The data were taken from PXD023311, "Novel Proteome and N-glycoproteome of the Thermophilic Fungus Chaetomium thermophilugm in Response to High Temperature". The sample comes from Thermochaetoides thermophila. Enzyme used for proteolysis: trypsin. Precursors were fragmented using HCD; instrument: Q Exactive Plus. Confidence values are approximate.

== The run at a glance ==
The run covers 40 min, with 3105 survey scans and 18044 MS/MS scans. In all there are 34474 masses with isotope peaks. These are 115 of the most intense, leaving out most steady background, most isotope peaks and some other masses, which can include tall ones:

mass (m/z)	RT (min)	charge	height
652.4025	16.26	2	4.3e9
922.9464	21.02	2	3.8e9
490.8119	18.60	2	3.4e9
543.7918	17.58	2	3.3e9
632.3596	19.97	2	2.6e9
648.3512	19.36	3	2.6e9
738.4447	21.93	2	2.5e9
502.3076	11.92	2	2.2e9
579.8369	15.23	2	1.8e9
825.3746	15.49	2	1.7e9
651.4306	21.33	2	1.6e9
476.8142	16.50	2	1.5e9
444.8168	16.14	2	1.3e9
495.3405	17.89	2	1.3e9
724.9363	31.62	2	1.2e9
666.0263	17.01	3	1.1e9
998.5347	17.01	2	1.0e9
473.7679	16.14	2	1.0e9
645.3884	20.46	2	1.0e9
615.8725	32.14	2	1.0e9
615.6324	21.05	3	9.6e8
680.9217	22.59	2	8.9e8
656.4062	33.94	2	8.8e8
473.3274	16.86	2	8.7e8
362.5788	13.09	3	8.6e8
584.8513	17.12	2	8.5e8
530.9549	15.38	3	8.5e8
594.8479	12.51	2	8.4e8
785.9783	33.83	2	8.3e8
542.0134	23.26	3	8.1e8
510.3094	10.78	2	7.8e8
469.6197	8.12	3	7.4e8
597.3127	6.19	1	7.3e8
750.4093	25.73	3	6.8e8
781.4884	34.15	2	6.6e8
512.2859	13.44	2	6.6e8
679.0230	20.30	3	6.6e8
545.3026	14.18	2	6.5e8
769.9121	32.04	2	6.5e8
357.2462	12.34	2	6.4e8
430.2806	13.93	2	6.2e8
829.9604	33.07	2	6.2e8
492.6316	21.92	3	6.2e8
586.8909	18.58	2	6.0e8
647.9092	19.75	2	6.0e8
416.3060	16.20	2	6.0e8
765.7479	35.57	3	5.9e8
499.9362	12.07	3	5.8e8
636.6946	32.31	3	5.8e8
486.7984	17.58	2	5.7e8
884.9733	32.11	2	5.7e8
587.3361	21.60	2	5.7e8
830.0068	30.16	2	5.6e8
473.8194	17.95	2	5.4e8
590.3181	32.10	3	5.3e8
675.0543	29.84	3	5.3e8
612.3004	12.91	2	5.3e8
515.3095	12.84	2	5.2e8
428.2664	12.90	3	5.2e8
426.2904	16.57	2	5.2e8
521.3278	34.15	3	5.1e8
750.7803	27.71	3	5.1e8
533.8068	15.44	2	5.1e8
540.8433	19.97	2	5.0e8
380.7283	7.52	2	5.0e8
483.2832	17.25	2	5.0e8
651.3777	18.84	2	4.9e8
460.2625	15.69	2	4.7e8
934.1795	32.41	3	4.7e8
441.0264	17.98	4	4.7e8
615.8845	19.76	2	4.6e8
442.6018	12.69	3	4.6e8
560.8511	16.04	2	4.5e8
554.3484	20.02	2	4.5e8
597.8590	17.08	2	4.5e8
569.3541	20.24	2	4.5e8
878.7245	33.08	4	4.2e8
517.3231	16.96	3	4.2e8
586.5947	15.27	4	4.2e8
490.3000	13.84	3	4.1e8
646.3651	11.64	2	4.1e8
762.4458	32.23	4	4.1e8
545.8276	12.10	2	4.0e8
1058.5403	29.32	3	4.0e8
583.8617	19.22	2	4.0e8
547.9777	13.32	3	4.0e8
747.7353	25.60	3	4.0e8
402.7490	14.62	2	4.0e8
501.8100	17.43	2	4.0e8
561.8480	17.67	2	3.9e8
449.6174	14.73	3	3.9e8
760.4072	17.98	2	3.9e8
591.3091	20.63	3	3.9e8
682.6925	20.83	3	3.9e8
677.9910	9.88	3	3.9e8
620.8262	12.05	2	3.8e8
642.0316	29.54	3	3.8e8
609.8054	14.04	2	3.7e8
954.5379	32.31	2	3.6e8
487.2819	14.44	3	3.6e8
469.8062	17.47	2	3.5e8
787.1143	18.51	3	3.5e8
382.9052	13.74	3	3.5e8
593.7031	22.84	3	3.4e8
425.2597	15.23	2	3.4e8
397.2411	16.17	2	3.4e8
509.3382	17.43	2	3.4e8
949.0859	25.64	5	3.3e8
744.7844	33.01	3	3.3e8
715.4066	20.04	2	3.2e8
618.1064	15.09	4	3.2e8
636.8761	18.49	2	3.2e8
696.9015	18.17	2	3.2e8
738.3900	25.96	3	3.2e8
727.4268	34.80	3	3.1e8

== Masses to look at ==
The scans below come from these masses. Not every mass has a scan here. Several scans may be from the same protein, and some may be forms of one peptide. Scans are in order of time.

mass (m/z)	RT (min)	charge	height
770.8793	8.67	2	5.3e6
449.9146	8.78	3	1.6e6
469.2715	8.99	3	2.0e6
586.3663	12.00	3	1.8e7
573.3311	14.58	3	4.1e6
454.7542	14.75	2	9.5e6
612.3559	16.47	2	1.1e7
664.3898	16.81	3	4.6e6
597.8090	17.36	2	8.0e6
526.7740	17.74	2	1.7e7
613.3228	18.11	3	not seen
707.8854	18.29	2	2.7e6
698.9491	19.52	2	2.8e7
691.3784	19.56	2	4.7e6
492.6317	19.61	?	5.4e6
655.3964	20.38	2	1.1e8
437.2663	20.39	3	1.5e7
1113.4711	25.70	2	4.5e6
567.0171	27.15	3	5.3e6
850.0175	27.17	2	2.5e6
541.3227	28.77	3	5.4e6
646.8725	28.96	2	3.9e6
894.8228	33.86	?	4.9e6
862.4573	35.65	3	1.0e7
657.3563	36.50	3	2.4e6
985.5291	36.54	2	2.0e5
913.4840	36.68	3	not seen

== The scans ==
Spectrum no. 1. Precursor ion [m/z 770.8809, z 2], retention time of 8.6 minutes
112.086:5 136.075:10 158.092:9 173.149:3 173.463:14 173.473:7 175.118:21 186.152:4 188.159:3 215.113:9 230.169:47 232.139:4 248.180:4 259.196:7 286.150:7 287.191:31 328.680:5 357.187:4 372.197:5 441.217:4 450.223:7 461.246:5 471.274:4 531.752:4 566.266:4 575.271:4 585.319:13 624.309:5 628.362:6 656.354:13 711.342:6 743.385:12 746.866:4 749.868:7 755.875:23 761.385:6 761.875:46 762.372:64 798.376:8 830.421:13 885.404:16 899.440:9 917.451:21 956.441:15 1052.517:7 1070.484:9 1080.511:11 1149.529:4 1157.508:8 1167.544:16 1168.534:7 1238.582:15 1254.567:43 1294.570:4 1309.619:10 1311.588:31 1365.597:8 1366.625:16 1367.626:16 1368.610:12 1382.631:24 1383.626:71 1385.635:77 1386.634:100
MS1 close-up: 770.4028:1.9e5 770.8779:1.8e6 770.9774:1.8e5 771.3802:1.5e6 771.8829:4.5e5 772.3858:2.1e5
Plausible peptides:
1. [+229.1629]-GPSNASSSYSAAGR (prob. 0.99)
From: Uncharacterized protein (CTHT_0002420, G0RZB9, Chaetomium thermophilum)
Peak annotations: y1 at 175.12, y2 at 232.14, y5 at 461.25, y6 at 624.31, y7 at 711.34, y8 at 798.38, y9 at 885.40, y10 at 956.44, y11 at 1070.48, y12 at 1157.51, y13 at 1254.57, b1 at 287.19, b3 at 471.27, b4 at 585.32, b5 at 656.35, b6 at 743.39, b7 at 830.42, b8 at 917.45, b9 at 1080.51, b10 at 1167.54, b11 at 1238.58, b12 at 1309.62, y1-NH3 at 158.09, y2-NH3 at 215.11, y3-NH3 at 286.15, y4-NH3 at 357.19, b8-H2O at 899.44, b10-H2O at 1149.53, a1 at 259.20, a5 at 628.36, a9 at 1052.52, parent-H2O++ at 761.88, parent-NH3++ at 762.37, imm. R-NH3 at 112.09, imm. Y at 136.08, intact tag at 230.17

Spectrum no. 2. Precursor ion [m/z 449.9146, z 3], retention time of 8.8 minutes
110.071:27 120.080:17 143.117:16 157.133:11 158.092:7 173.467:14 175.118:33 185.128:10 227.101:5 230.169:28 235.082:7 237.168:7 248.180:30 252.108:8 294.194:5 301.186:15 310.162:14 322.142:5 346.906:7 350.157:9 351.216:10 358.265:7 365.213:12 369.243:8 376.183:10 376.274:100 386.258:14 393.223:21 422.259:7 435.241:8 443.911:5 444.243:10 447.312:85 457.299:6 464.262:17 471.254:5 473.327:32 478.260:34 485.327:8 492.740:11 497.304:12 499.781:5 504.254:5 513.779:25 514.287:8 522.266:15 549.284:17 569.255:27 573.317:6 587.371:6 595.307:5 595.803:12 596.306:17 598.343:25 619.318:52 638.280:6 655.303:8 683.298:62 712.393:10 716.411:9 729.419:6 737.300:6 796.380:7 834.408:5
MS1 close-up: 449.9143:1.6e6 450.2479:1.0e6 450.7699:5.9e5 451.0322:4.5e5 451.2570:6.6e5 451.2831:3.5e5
Plausible peptides:
1. [+229.1629]-RQTNPEAFR (prob. 0.99)
From: Mitochondrial carrier protein (CTHT_0007260, G0RYM9, Chaetomium thermophilum)
Peak annotations: y1 at 175.12, y3 at 393.22, y4 at 522.27, y5 at 619.32, y5++ at 310.16, y7 at 834.41, b4 at 729.42, b4++ at 365.21, b6++ at 478.26, b7++ at 513.78, y1-NH3 at 158.09, y4-H2O at 504.25, b2-NH3 at 497.30, b3-NH3 at 598.34, b4-NH3 at 712.39, parent-H2O+++ at 443.91, parent-NH3+++ at 444.24, imm. F at 120.08, intact tag at 230.17

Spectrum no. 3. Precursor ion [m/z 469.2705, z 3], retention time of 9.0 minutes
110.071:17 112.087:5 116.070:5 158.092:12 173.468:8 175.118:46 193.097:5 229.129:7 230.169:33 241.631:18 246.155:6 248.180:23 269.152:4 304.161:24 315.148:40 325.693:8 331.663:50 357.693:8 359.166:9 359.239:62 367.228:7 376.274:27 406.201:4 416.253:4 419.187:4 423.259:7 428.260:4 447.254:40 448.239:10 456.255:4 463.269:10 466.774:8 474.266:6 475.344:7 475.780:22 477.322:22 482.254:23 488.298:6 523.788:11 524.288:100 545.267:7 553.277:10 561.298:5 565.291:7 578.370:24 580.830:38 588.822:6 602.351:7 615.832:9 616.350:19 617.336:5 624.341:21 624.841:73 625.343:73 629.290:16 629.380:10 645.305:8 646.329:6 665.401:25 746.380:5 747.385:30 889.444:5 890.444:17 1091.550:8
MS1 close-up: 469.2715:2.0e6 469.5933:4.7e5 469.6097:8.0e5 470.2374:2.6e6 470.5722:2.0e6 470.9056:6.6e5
Plausible peptides:
1. [+229.1629]-EK[+229.1629]ESN[+0.9840]LAR (prob. 0.98)
From: Mitochondrial carrier protein (CTHT_0007260, G0RYM9, Chaetomium thermophilum)
Peak annotations: y1 at 175.12, y2 at 246.16, y3 at 359.24, y4 at 474.27, y5 at 561.30, b3++ at 423.26, b4++ at 466.77, b5++ at 524.29, b6++ at 580.83, b7++ at 616.35, y1-NH3 at 158.09, y2-NH3 at 229.13, y4-H2O at 456.26, parent-H2O+++ at 463.27, imm. R-NH3 at 112.09, intact tag at 230.17

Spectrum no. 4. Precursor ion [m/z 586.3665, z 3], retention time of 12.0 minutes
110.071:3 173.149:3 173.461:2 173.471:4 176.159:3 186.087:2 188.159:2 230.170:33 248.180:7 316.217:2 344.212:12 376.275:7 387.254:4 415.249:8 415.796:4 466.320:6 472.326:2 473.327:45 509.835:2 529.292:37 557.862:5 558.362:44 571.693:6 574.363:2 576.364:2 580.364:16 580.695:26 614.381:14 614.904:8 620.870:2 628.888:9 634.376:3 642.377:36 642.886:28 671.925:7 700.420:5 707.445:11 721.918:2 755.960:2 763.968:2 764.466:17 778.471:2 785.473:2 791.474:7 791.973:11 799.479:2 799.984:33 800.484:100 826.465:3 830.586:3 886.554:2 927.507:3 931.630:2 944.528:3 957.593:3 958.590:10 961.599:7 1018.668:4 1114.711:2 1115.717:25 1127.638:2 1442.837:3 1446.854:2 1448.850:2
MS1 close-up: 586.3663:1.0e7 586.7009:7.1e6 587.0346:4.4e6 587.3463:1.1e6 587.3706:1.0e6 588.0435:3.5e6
Plausible peptides:
1. [+229.1629]-NANIPSTK[+229.1629]PK[+229.1629] (prob. 0.99)
From: Metallo-beta-lactamase domain-containing protein (CTHT_0035210, G0S6Q4, Chaetomium thermophilum)
Peak annotations: y1 at 376.28, y2 at 473.33, y3 at 830.59, y3++ at 415.80, y4 at 931.63, y4++ at 466.32, y5 at 1018.67, y5++ at 509.84, y6 at 1115.72, y6++ at 558.36, y7++ at 614.90, y8++ at 671.93, y9++ at 707.45, b1 at 344.21, b2 at 415.25, b3 at 529.29, b4 at 642.38, b6 at 826.47, b7 at 927.51, b8++ at 642.89, b8-NH3++ at 634.38, a1 at 316.22, a2 at 387.25, a4 at 614.38, parent-H2O+++ at 580.36, parent-NH3+++ at 580.70, internal-AN at 186.09, intact tag at 230.17

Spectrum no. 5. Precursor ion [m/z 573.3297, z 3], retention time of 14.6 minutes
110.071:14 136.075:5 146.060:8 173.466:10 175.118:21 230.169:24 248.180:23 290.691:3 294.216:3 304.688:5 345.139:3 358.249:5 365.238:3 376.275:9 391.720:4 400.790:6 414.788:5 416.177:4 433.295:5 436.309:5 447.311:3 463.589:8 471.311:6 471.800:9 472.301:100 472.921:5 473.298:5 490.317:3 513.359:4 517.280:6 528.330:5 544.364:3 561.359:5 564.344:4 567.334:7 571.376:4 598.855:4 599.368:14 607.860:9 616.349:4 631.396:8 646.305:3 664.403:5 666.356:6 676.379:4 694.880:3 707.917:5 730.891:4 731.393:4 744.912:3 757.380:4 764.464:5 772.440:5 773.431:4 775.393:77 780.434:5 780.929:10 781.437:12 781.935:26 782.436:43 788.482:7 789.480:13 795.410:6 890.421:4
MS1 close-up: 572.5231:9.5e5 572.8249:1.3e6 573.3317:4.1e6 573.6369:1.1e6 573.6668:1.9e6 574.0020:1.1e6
Plausible peptides:
1. [+229.1629]-K[+229.1629]QLDPSSLSER (prob. 0.99)
From: Putative glycerol transporter protein (CTHT_0060740, G0SF43, Chaetomium thermophilum)
Peak annotations: y1 at 175.12, y7 at 775.39, y8 at 890.42, b1++ at 294.22, b2++ at 358.25, b3++ at 414.79, b4++ at 472.30, b6++ at 564.34, b7++ at 607.86, b8++ at 664.40, b9++ at 707.92, b10++ at 772.44, y7-H2O at 757.38, b7-H2O++ at 598.86, parent-H2O+++ at 567.33, intact tag at 230.17

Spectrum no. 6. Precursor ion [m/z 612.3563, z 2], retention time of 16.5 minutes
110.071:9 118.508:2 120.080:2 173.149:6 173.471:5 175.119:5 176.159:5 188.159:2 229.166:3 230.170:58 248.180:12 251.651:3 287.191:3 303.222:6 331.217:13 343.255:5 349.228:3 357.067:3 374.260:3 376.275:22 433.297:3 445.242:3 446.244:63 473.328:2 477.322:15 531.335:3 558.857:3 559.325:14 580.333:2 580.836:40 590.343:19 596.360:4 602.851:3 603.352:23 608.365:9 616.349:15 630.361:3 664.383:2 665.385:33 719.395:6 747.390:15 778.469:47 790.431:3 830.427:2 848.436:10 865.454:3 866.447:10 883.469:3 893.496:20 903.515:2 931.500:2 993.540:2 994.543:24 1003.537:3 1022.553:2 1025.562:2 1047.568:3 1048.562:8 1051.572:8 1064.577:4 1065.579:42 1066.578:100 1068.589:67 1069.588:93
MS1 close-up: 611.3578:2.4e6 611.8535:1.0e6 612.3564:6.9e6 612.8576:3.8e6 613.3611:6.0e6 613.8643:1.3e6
Plausible peptides:
1. [+229.1629]-TDLGMTK[+229.1629] (prob. 0.99)
From: peptidyl-tRNA hydrolase (CTHT_0002220, G0RZA0, Chaetomium thermophilum)
Peak annotations: y1 at 376.28, y2 at 477.32, y3 at 608.37, y4 at 665.39, y5 at 778.47, y6 at 893.50, b1 at 331.22, b2 at 446.24, b3 at 559.33, b4 at 616.35, b5 at 747.39, b6 at 848.44, b6-H2O at 830.43, a1 at 303.22, a3 at 531.34, a5 at 719.40, parent-H2O++ at 603.35, intact tag at 230.17

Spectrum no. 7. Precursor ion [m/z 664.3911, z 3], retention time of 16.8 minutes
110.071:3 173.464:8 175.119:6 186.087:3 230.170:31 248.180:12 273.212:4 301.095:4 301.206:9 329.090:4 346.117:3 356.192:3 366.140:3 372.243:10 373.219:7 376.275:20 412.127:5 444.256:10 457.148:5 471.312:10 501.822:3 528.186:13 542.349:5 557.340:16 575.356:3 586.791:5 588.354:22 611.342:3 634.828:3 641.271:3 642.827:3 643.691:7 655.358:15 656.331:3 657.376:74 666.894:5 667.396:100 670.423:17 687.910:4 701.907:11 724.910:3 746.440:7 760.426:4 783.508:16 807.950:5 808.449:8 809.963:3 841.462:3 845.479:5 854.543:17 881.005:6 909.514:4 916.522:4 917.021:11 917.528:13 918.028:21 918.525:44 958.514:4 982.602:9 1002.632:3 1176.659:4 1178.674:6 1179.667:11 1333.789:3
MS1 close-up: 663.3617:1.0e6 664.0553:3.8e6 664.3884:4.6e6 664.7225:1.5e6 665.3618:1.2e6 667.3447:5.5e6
Plausible peptides:
1. [+229.1629]-AAVADPSFGK[+229.1629]PDK[+229.1629] at M+1 (prob. 0.99)
From: Putative glycerol transporter protein (CTHT_0060740, G0SF43, Chaetomium thermophilum)
Peak annotations: y1 at 376.28, y3 at 588.35, y5 at 1002.63, y5++ at 501.82, y6++ at 575.36, y8 at 1333.79, y8++ at 667.40, y9++ at 724.91, y10++ at 760.43, y11++ at 809.96, y12++ at 845.48, b1 at 301.21, b2 at 372.24, b3 at 471.31, b4 at 542.35, b5 at 657.38, b7 at 841.46, b10++ at 701.91, b12++ at 807.95, a1 at 273.21, internal-PSFGK[+229.1629] at 746.44, intact tag at 230.17, b12++ iso1 at 808.45

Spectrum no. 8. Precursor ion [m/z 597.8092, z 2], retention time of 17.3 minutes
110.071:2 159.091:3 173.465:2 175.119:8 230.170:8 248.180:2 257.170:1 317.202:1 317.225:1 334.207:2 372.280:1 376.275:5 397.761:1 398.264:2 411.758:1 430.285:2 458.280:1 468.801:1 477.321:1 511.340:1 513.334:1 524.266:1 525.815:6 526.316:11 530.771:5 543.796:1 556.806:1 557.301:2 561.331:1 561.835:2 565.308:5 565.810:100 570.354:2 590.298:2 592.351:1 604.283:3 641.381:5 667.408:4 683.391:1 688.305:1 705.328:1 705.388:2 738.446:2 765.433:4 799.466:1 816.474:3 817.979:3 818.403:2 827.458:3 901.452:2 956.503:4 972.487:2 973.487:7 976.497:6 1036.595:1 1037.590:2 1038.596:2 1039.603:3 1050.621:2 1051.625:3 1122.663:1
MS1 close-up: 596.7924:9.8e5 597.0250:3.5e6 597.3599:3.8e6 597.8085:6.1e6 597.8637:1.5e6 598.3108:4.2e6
Plausible peptides:
1. [+229.1629]-M[+15.9949]LTNWER (prob. 0.90)
From: peptidyl-tRNA hydrolase (CTHT_0002220, G0RZA0, Chaetomium thermophilum)
Peak annotations: y1 at 175.12, y4 at 604.28, y5 at 705.33, y6 at 818.40, b4 at 705.39, y5-NH3 at 688.31, b4-CH4SO at 641.38, b5-CH4SO at 827.46, b6-CH4SO at 956.50, parent-CH4SO++ at 565.81, imm. W at 159.09, intact tag at 230.17

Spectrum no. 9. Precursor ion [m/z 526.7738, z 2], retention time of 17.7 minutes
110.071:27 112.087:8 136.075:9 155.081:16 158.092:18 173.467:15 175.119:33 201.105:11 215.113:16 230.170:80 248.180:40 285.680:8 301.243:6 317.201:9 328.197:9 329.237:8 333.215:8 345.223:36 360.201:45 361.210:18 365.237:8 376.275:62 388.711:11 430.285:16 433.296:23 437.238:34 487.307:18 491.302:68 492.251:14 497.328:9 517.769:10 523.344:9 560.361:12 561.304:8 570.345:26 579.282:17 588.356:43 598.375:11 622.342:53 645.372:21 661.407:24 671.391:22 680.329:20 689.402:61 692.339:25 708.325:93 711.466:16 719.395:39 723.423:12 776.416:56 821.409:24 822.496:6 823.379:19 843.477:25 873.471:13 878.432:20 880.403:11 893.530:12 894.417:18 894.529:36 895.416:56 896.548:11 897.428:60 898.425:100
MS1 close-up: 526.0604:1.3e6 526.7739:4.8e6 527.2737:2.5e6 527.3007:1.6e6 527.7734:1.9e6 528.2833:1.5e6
Plausible peptides:
1. [+229.1629]-MMSELGR (prob. 0.99)
From: N-acetyltransferase-like protein (CTHT_0036120, G0S7A1, Chaetomium thermophilum)
Peak annotations: y1 at 175.12, y3 at 345.22, y5 at 561.30, y6 at 692.34, b1 at 361.21, b2 at 492.25, b3 at 579.28, b4 at 708.33, b5 at 821.41, b6 at 878.43, y1-NH3 at 158.09, y2-NH3 at 215.11, y3-NH3 at 328.20, a1 at 333.22, a4 at 680.33, parent-H2O++ at 517.77, imm. R-NH3 at 112.09, intact tag at 230.17

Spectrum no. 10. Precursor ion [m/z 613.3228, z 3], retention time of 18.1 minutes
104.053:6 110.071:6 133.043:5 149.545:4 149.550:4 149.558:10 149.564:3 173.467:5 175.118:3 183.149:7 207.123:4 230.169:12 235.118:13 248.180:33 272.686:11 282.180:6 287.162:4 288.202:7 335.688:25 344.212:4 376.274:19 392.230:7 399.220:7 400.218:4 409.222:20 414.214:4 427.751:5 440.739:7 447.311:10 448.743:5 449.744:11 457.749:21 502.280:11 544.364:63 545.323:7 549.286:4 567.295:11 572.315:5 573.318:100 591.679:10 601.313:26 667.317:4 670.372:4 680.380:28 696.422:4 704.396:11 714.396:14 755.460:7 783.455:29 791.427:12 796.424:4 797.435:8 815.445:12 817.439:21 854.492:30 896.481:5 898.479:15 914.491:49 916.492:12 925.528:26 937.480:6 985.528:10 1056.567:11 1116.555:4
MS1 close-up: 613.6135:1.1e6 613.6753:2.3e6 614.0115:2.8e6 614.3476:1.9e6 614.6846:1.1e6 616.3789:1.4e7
Plausible peptides:
1. [+229.1629]-NAADLTTMSC[+57.0215]PAK[+229.1629] (prob. 0.99)
From: Lariat debranching enzyme C-terminal domain-containing protein (CTHT_0006420, G0RYE6, Chaetomium thermophilum)
Peak annotations: y1 at 376.27, y2 at 447.31, y3 at 544.36, y3++ at 272.69, y4 at 704.40, y5 at 791.43, b1 at 344.21, b4 at 601.31, b5 at 714.40, b6 at 815.45, b7 at 916.49, b6-H2O at 797.44, b7-H2O at 898.48, b9-H2O at 1116.56, a4 at 573.32, imm. M at 104.05, imm. C(cam) at 133.04, intact tag at 230.17

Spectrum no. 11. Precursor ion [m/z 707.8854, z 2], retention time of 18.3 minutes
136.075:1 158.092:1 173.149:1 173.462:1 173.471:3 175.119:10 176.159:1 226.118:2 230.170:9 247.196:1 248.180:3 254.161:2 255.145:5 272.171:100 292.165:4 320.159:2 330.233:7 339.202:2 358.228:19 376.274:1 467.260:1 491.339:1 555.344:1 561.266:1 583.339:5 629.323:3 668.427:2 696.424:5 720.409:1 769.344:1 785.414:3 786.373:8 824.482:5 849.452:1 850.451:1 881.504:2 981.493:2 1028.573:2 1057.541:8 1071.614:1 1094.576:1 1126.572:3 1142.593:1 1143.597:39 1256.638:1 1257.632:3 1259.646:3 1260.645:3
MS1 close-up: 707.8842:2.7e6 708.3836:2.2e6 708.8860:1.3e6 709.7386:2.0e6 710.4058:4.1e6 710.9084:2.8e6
Plausible peptides:
1. [+229.1629]-QPQLQGFDPR (prob. 0.99)
From: peptidyl-tRNA hydrolase (CTHT_0002220, G0RZA0, Chaetomium thermophilum)
Peak annotations: y1 at 175.12, y2 at 272.17, y9 at 1057.54, b1 at 358.23, b3 at 583.34, b4 at 696.42, b5 at 824.48, b6 at 881.50, b7 at 1028.57, b8 at 1143.60, y1-NH3 at 158.09, y2-H2O at 254.16, y2-NH3 at 255.15, b8-NH3 at 1126.57, a1 at 330.23, a3 at 555.34, a4 at 668.43, internal-PQ at 226.12, internal-PQL at 339.20, internal-PQLQ at 467.26, intact tag at 230.17

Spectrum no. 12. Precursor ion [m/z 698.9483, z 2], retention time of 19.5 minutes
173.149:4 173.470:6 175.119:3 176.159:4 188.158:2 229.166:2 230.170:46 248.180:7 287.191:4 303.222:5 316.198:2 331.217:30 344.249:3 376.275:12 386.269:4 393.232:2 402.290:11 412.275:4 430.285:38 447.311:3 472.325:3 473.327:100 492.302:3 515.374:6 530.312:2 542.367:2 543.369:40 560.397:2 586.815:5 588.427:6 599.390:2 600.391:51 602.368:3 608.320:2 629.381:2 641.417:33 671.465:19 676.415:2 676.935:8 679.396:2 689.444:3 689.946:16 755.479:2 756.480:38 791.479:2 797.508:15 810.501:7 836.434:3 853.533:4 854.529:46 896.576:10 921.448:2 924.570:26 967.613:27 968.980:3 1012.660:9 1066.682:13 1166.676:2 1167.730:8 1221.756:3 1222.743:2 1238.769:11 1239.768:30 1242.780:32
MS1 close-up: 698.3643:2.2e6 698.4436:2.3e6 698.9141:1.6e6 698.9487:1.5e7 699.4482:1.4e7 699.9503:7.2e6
Plausible peptides:
1. [+229.1629]-TVLGVGPAPK[+229.1629] (prob. 0.99)
From: peptidyl-tRNA hydrolase (CTHT_0002220, G0RZA0, Chaetomium thermophilum)
Peak annotations: y1 at 376.28, y2 at 473.33, y4 at 641.42, y6 at 797.51, y7 at 854.53, y8 at 967.61, y9 at 1066.68, b1 at 331.22, b2 at 430.29, b3 at 543.37, b4 at 600.39, b6 at 756.48, b7 at 853.53, b8 at 924.57, b2-H2O at 412.28, a1 at 303.22, a2 at 402.29, a3 at 515.37, a8 at 896.58, parent-H2O++ at 689.95, intact tag at 230.17

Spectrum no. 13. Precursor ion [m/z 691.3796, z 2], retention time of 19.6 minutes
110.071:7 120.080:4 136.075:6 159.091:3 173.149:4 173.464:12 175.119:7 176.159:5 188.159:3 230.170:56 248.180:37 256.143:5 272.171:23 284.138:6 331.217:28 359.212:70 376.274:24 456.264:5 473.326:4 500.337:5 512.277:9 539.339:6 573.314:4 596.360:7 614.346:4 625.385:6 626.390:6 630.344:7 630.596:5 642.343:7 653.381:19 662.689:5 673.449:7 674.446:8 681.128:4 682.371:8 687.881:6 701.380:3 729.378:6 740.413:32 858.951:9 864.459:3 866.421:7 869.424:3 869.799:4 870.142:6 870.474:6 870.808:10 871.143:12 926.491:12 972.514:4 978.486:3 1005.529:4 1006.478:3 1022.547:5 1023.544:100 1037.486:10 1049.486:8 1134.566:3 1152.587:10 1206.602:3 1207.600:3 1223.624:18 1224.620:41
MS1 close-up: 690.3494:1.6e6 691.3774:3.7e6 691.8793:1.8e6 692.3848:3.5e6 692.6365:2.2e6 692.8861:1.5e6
Plausible peptides:
1. [+229.1629]-EPWSGGYK[+229.1629] (prob. 0.99)
From: S-formylglutathione hydrolase (CTHT_0070110, G0SHI2, Chaetomium thermophilum)
Peak annotations: y1 at 376.27, y2 at 539.34, y3 at 596.36, y4 at 653.38, y5 at 740.41, y6 at 926.49, y7 at 1023.54, y7++ at 512.28, b1 at 359.21, b2 at 456.26, b3 at 642.34, b4 at 729.38, b7 at 1006.48, y7-H2O at 1005.53, a1 at 331.22, a3 at 614.35, a4 at 701.38, a7 at 978.49, parent-H2O++ at 682.37, internal-PW-CO at 256.14, internal-PW at 284.14, imm. Y at 136.08, imm. W at 159.09, intact tag at 230.17

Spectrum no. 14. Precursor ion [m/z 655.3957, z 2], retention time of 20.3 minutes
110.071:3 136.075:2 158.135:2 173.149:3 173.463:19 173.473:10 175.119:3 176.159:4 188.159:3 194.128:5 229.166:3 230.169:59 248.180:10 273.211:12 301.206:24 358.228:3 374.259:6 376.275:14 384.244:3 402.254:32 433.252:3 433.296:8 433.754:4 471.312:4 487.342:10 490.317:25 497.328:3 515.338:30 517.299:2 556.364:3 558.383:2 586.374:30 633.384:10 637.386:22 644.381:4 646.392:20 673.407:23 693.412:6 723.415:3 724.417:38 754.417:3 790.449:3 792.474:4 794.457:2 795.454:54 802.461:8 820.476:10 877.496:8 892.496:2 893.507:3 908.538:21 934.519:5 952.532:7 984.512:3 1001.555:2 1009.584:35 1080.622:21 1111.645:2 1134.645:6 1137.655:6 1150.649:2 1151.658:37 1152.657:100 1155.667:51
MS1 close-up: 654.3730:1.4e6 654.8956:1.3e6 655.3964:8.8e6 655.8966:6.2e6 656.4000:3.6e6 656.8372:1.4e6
Plausible peptides:
1. [+229.1629]-ATIASFGGK[+229.1629] (prob. 0.99)
From: S-formylglutathione hydrolase (CTHT_0070110, G0SHI2, Chaetomium thermophilum)
Peak annotations: y1 at 376.28, y2 at 433.30, y3 at 490.32, y4 at 637.39, y5 at 724.42, y6 at 795.45, y7 at 908.54, y8 at 1009.58, b1 at 301.21, b2 at 402.25, b3 at 515.34, b4 at 586.37, b5 at 673.41, b6 at 820.48, b7 at 877.50, b8 at 934.52, b2-H2O at 384.24, b3-H2O at 497.33, b6-H2O at 802.46, a1 at 273.21, a2 at 374.26, a3 at 487.34, a4 at 558.38, parent-H2O++ at 646.39, intact tag at 230.17

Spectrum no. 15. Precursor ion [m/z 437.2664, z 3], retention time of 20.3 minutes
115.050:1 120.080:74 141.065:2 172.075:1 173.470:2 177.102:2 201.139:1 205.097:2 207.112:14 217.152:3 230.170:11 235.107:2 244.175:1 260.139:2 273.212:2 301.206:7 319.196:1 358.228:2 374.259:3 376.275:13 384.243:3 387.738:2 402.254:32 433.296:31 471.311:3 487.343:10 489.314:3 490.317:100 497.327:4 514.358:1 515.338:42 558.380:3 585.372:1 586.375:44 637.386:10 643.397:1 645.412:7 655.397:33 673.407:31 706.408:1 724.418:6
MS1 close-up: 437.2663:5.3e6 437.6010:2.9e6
Same neutral mass as scan 14, at another charge and at about the same time. Recurring here: scan 14's b3, b4, b5, y1, y2, y3, y4 and y5.
Plausible peptides:
1. [+229.1629]-ATIASFGGK[+229.1629] (prob. 0.99)
From: S-formylglutathione hydrolase (CTHT_0070110, G0SHI2, Chaetomium thermophilum)
Peak annotations: y1 at 376.28, y2 at 433.30, y2++ at 217.15, y3 at 490.32, y4 at 637.39, y4++ at 319.20, y5 at 724.42, b1 at 301.21, b2 at 402.25, b3 at 515.34, b4 at 586.38, b5 at 673.41, y5-H2O at 706.41, b2-H2O at 384.24, b3-H2O at 497.33, b5-H2O at 655.40, a1 at 273.21, a2 at 374.26, a3 at 487.34, a4 at 558.38, a5 at 645.41, internal-GG at 115.05, internal-FG-CO at 177.10, internal-FG at 205.10, internal-SF-CO at 207.11, internal-SF at 235.11, imm. F at 120.08, intact tag at 230.17

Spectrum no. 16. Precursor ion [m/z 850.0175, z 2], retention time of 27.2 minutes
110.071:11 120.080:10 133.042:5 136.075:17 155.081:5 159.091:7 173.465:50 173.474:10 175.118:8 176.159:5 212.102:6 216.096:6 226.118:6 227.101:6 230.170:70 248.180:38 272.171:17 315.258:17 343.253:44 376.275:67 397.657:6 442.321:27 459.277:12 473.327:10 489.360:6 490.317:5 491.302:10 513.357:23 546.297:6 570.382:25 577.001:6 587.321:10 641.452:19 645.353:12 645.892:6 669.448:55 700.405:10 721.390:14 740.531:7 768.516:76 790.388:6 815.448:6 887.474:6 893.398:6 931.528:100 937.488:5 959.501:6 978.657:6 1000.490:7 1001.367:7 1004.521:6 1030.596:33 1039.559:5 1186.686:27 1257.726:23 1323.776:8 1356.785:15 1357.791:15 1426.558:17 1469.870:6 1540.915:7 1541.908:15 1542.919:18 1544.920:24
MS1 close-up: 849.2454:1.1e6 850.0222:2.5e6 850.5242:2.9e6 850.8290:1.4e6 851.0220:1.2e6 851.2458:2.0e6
Plausible peptides:
1. [+229.1629]-LVAGVVPLTEDK[+229.1629] (prob. 0.90)
From: Diadenosine and diphosphoinositol polyphosphate phosphohydrolase-like protein (CTHT_0005720, G0RY78, Chaetomium thermophilum)
Peak annotations: y1 at 376.28, y2 at 491.30, y4 at 721.39, y6 at 931.53, y7 at 1030.60, y9 at 1186.69, y10 at 1257.73, y11 at 1356.79, b1 at 343.25, b2 at 442.32, b3 at 513.36, b4 at 570.38, b5 at 669.45, b6 at 768.52, b8 at 978.66, b11 at 1323.78, a1 at 315.26, a5 at 641.45, intact tag at 230.17, y11 iso1 at 1357.79

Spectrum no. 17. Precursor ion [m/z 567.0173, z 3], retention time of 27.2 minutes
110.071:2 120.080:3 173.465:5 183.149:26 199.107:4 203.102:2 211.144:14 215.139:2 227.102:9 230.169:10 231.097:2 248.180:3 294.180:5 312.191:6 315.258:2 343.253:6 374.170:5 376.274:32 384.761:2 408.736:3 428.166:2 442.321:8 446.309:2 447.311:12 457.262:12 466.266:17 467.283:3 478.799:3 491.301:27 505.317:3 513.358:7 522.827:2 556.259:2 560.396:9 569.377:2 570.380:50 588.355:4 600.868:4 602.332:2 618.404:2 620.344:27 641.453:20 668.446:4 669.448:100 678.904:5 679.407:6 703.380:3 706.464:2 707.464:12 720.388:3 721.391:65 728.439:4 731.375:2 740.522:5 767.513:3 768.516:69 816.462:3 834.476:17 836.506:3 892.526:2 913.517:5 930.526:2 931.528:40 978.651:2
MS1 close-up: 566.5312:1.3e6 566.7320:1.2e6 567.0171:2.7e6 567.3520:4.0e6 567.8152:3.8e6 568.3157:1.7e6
Same neutral mass as scan 16, in a different charge state and at about the same time. Shared peaks include that scan's b4, b5, b6, b8, y1, y2, y4 and y6.
Plausible peptides:
1. [+229.1629]-LVAGVVPLTEDK[+229.1629] (prob. 0.99)
From: Diadenosine and diphosphoinositol polyphosphate phosphohydrolase-like protein (CTHT_0005720, G0RY78, Chaetomium thermophilum)
Peak annotations: y1 at 376.27, y2 at 491.30, y3 at 620.34, y4 at 721.39, y5 at 834.48, y6 at 931.53, y6++ at 466.27, y11++ at 678.90, b1 at 343.25, b2 at 442.32, b3 at 513.36, b4 at 570.38, b5 at 669.45, b6 at 768.52, b8 at 978.65, y3-H2O at 602.33, y4-H2O at 703.38, y5-H2O at 816.46, y5-H2O++ at 408.74, y6-H2O at 913.52, y6-H2O++ at 457.26, a1 at 315.26, a5 at 641.45, a6 at 740.52, internal-PL-CO at 183.15, internal-TE-CO at 203.10, internal-PL at 211.14, internal-LT at 215.14, internal-TE at 231.10, internal-PLT-H2O at 294.18, internal-PLT at 312.19, internal-PLTED at 556.26, intact tag at 230.17, y11++ iso1 at 679.41

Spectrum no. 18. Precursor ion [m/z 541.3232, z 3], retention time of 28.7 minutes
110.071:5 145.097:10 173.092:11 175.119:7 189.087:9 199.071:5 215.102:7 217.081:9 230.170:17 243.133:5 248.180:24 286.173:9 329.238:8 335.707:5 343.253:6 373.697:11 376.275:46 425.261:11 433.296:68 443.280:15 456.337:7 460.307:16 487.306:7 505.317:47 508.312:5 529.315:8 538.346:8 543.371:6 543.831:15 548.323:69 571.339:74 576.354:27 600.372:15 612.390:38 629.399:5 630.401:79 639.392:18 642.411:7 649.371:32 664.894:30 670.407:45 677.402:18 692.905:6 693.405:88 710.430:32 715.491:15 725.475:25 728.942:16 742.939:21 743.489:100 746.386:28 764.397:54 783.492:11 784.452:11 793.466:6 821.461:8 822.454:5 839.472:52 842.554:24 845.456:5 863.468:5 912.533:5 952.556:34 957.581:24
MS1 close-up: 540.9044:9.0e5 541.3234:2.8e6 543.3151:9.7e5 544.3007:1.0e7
Plausible peptides:
1. [+229.1629]-VNQVLEATLHLR (prob. 0.99)
From: Putative rab guanyl-nucleotide exchange factor (CTHT_0000130, G0RXR6, Chaetomium thermophilum)
Peak annotations: y1 at 175.12, y3 at 425.26, y4 at 538.35, y5 at 639.39, y6 at 710.43, y7 at 839.47, y8 at 952.56, b1 at 329.24, b2 at 443.28, b3 at 571.34, b4 at 670.41, b5 at 783.49, b6 at 912.53, y6-NH3 at 693.41, y7-H2O at 821.46, a4 at 642.41, internal-ATL at 286.17, imm. H at 110.07, intact tag at 230.17

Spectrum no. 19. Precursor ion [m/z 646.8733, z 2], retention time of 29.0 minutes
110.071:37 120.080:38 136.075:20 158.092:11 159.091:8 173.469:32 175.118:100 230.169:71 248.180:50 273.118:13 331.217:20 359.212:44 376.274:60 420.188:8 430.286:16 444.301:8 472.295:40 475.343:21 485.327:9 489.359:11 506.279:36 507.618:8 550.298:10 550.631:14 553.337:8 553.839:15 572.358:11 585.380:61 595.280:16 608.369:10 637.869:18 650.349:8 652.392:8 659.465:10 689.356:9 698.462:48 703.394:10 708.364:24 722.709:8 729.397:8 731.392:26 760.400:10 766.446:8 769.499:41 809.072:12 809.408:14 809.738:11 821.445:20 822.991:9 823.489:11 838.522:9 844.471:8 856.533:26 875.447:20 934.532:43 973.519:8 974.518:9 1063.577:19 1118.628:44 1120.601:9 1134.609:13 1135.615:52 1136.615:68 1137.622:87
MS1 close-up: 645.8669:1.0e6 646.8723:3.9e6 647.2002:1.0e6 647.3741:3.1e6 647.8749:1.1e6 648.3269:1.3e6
Plausible peptides:
1. [+229.1629]-ELILASFDR (prob. 0.99)
From: Putative rab guanyl-nucleotide exchange factor (CTHT_0000130, G0RXR6, Chaetomium thermophilum)
Peak annotations: y1 at 175.12, y5 at 595.28, y6 at 708.36, y7 at 821.45, y8 at 934.53, b1 at 359.21, b2 at 472.30, b3 at 585.38, b4 at 698.46, b5 at 769.50, b6 at 856.53, b8 at 1118.63, y1-NH3 at 158.09, y2-NH3 at 273.12, y3-NH3 at 420.19, b6-H2O at 838.52, a1 at 331.22, a2 at 444.30, parent-H2O++ at 637.87, imm. F at 120.08, intact tag at 230.17

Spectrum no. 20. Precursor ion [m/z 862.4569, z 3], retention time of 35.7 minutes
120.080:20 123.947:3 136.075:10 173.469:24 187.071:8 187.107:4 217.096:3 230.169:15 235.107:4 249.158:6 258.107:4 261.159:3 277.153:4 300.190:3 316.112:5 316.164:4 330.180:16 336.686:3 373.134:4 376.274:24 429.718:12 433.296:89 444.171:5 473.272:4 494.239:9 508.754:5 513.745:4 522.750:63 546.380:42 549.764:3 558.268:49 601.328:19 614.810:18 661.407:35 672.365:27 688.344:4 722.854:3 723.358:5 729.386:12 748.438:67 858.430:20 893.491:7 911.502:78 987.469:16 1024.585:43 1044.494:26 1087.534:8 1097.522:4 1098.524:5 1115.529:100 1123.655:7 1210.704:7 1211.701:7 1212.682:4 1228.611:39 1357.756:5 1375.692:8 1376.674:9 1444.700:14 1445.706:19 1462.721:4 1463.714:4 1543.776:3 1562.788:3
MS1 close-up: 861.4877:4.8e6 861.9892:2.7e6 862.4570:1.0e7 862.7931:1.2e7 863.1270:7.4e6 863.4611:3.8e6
Plausible peptides:
1. [+229.1629]-GWQAGEEGALFSVLYSDIGK[+229.1629] (prob. 0.99)
From: N-acetyltransferase-like protein (CTHT_0036120, G0S7A1, Chaetomium thermophilum)
Peak annotations: y1 at 376.27, y2 at 433.30, y3 at 546.38, y4 at 661.41, y5 at 748.44, y6 at 911.50, y7 at 1024.59, y8 at 1123.66, y10 at 1357.76, b2 at 473.27, b3 at 601.33, b4 at 672.37, b5 at 729.39, b6 at 858.43, b7 at 987.47, b8 at 1044.49, b9 at 1115.53, b10 at 1228.61, b11 at 1375.69, b12 at 1462.72, y6-H2O at 893.49, b9-H2O at 1097.52, b12-H2O at 1444.70, b13-H2O at 1543.78, a9 at 1087.53, internal-GE at 187.07, internal-SV at 187.11, internal-FS-H2O at 217.10, internal-FS at 235.11, internal-LY-CO at 249.16, internal-AGE at 258.11, internal-LF at 261.16, internal-LY at 277.15, internal-SVL at 300.19, internal-GEE at 316.11, internal-GEEG at 373.13, imm. F at 120.08, imm. Y at 136.08, intact tag at 230.17, b9-H2O iso1 at 1098.52, b12-H2O iso1 at 1445.71, b12 iso1 at 1463.71

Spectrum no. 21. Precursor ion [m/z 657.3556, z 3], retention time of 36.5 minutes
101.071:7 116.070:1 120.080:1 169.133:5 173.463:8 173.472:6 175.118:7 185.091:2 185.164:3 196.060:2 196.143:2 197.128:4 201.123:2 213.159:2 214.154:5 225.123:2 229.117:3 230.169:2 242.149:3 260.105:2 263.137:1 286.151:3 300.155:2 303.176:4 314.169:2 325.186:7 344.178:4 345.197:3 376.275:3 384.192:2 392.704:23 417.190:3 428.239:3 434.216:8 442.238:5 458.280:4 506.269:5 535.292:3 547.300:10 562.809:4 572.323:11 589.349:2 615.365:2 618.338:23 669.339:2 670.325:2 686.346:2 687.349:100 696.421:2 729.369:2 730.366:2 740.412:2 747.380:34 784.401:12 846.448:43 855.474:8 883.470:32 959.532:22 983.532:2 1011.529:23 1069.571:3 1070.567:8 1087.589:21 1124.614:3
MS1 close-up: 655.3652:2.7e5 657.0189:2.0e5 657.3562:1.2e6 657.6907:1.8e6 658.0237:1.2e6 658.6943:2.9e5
Plausible peptides:
1. [+229.1629]-DLNDPVQIVEAIMQR (prob. 0.99)
From: Cytokinesis protein sepa-like protein (CTHT_0028150, G0S7H4, Chaetomium thermophilum)
Peak annotations: y1 at 175.12, y2 at 303.18, y3 at 434.22, y4 at 547.30, y5 at 618.34, y6 at 747.38, y7 at 846.45, y8 at 959.53, y9 at 1087.59, b1 at 345.20, b2 at 458.28, b3 at 572.32, b4 at 687.35, b5 at 784.40, b6 at 883.47, b7 at 1011.53, b8 at 1124.61, y2-NH3 at 286.15, y3-NH3 at 417.19, y6-H2O at 729.37, y9-H2O at 1069.57, y9-NH3 at 1070.57, y9-H2O++ at 535.29, b4-H2O at 669.34, b4-NH3 at 670.33, a6 at 855.47, a7 at 983.53, internal-PV-CO at 169.13, internal-IV-CO at 185.16, internal-PV at 197.13, internal-VE-CO at 201.12, internal-IV at 213.16, internal-QI-CO at 214.15, internal-VE at 229.12, internal-QI at 242.15, internal-MQ at 260.11, internal-VEA at 300.16, internal-EAI at 314.17, internal-PVQ at 325.19, imm. Q at 101.07, intact tag at 230.17

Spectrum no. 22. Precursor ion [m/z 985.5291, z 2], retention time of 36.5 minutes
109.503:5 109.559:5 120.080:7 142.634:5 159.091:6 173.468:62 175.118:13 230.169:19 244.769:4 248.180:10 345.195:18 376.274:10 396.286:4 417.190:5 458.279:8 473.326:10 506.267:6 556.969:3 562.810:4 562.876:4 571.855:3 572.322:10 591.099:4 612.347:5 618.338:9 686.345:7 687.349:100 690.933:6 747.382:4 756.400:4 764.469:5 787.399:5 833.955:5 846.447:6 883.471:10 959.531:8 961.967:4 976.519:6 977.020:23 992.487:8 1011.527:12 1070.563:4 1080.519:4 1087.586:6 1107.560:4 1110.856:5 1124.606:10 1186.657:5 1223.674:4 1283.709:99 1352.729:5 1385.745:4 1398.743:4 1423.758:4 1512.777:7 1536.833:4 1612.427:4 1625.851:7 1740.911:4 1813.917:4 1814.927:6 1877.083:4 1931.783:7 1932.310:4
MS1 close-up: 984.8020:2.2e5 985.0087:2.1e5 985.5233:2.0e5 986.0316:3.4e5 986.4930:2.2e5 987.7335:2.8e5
Same neutral mass as scan 21, at another charge and at about the same time. The peaks in common include scan 21's b7, b8, y1, y5, y6, y7, y8 and y9.
Plausible peptides:
1. [+229.1629]-DLNDPVQIVEAIMQR (prob. 0.99)
From: Cytokinesis protein sepa-like protein (CTHT_0028150, G0S7H4, Chaetomium thermophilum)
Peak annotations: y1 at 175.12, y5 at 618.34, y6 at 747.38, y7 at 846.45, y8 at 959.53, y9 at 1087.59, y10 at 1186.66, y11 at 1283.71, y12 at 1398.74, y13 at 1512.78, y14 at 1625.85, b1 at 345.20, b2 at 458.28, b3 at 572.32, b4 at 687.35, b6 at 883.47, b7 at 1011.53, b8 at 1124.61, b9 at 1223.67, b10 at 1352.73, b11 at 1423.76, b12 at 1536.83, y3-NH3 at 417.19, y9-NH3 at 1070.56, parent-H2O++ at 976.52, parent-NH3++ at 977.02, intact tag at 230.17

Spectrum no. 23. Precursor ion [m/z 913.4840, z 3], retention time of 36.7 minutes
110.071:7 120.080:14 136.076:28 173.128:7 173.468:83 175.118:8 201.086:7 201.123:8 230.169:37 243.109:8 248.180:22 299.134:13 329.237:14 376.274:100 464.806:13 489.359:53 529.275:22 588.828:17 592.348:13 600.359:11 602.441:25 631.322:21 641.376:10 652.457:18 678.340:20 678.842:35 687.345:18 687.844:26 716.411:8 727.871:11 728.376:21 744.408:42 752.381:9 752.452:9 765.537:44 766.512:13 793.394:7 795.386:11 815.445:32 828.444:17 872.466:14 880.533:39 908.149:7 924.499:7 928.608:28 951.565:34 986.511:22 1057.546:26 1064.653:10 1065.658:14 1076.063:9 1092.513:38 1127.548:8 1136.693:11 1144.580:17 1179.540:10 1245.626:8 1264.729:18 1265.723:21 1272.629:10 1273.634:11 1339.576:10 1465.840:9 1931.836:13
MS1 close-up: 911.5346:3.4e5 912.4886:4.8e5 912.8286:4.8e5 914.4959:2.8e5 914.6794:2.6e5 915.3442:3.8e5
Plausible peptides:
1. [+229.1629]-VPLLIYLSGLTC[+57.0215]SPENC[+57.0215]SEK[+229.1629] (prob. 0.99)
From: S-formylglutathione hydrolase (CTHT_0070110, G0SHI2, Chaetomium thermophilum)
Peak annotations: y1 at 376.27, y3 at 592.35, y4 at 752.38, y7 at 1092.51, y8 at 1179.54, y9 at 1339.58, b1 at 329.24, b4 at 652.46, b5 at 765.54, b6 at 928.61, imm. Y at 136.08, intact tag at 230.17

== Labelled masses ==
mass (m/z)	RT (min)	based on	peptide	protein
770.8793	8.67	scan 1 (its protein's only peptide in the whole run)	[+229.1629]-GPSNASSSYSAAGR	Uncharacterized protein (G0RZB9) (rests on one peptide)
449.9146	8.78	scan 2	[+229.1629]-RQTNPEAFR	Mitochondrial carrier protein (G0RYM9)
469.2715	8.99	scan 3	[+229.1629]-EK[+229.1629]ESN[+0.9840]LAR	Mitochondrial carrier protein (G0RYM9)
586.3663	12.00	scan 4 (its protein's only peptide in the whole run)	[+229.1629]-NANIPSTK[+229.1629]PK[+229.1629]	Metallo-beta-lactamase domain-containing protein (G0S6Q4) (rests on one peptide)
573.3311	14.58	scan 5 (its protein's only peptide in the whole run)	[+229.1629]-K[+229.1629]QLDPSSLSER	Putative glycerol transporter protein (G0SF43) (rests on one peptide)
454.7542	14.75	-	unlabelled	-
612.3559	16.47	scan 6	[+229.1629]-TDLGMTK[+229.1629]	peptidyl-tRNA hydrolase (G0RZA0)
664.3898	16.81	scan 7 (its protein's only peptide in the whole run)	[+229.1629]-AAVADPSFGK[+229.1629]PDK[+229.1629] at M+1	Putative glycerol transporter protein (G0SF43) (rests on one peptide)
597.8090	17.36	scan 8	[+229.1629]-M[+15.9949]LTNWER	peptidyl-tRNA hydrolase (G0RZA0)
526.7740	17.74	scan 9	[+229.1629]-MMSELGR	N-acetyltransferase-like protein (G0S7A1)
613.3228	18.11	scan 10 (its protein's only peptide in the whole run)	[+229.1629]-NAADLTTMSC[+57.0215]PAK[+229.1629]	Lariat debranching enzyme C-terminal domain-containing protein (G0RYE6) (rests on one peptide)
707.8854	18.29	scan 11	[+229.1629]-QPQLQGFDPR	peptidyl-tRNA hydrolase (G0RZA0)
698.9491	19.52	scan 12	[+229.1629]-TVLGVGPAPK[+229.1629]	peptidyl-tRNA hydrolase (G0RZA0)
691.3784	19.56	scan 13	[+229.1629]-EPWSGGYK[+229.1629]	S-formylglutathione hydrolase (G0SHI2)
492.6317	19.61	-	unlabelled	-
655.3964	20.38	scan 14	[+229.1629]-ATIASFGGK[+229.1629]	S-formylglutathione hydrolase (G0SHI2)
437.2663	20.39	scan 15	[+229.1629]-ATIASFGGK[+229.1629]	S-formylglutathione hydrolase (G0SHI2)
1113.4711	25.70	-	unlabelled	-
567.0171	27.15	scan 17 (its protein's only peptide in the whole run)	[+229.1629]-LVAGVVPLTEDK[+229.1629]	Diadenosine and diphosphoinositol polyphosphate phosphohydrolase-like protein (G0RY78) (rests on one peptide)
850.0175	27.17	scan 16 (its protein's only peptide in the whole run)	[+229.1629]-LVAGVVPLTEDK[+229.1629]	Diadenosine and diphosphoinositol polyphosphate phosphohydrolase-like protein (G0RY78) (rests on one peptide)
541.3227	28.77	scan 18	[+229.1629]-VNQVLEATLHLR	Putative rab guanyl-nucleotide exchange factor (G0RXR6)
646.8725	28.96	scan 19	[+229.1629]-ELILASFDR	Putative rab guanyl-nucleotide exchange factor (G0RXR6)
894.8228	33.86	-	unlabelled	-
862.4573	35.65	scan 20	[+229.1629]-GWQAGEEGALFSVLYSDIGK[+229.1629]	N-acetyltransferase-like protein (G0S7A1)
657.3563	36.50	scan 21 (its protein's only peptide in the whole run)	[+229.1629]-DLNDPVQIVEAIMQR	Cytokinesis protein sepa-like protein (G0S7H4) (rests on one peptide)
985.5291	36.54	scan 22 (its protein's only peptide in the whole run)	[+229.1629]-DLNDPVQIVEAIMQR	Cytokinesis protein sepa-like protein (G0S7H4) (rests on one peptide)
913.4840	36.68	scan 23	[+229.1629]-VPLLIYLSGLTC[+57.0215]SPENC[+57.0215]SEK[+229.1629]	S-formylglutathione hydrolase (G0SHI2)

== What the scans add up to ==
- Scans 2 and 3: 2 peptides of Mitochondrial carrier protein (CTHT_0007260, G0RYM9, Chaetomium thermophilum). These scans cover residues 12-19 and 152-160 of its 305 residues.
- Scans 5 and 7: 2 peptides of Putative glycerol transporter protein (CTHT_0060740, G0SF43, Chaetomium thermophilum). These scans cover residues 558-570 and 873-883 of its 1194 residues.
- Scans 6, 8, 11 and 12: 4 peptides of peptidyl-tRNA hydrolase (CTHT_0002220, G0RZA0, Chaetomium thermophilum). These scans cover residues 102-111, 122-128, 161-167 and 214-223 of its 236 residues.
- Scans 9 and 20: 2 peptides of N-acetyltransferase-like protein (CTHT_0036120, G0S7A1, Chaetomium thermophilum). These scans cover residues 156-162 and 166-185 of its 406 residues.
- Scans 13, 14, 15 and 23: 3 peptides of S-formylglutathione hydrolase (CTHT_0070110, G0SHI2, Chaetomium thermophilum). These scans cover residues 9-17, 50-69 and 117-124 of its 297 residues.
- Scans 18 and 19: 2 peptides of Putative rab guanyl-nucleotide exchange factor (CTHT_0000130, G0RXR6, Chaetomium thermophilum). These scans cover residues 298-306 and 1407-1418 of its 1545 residues.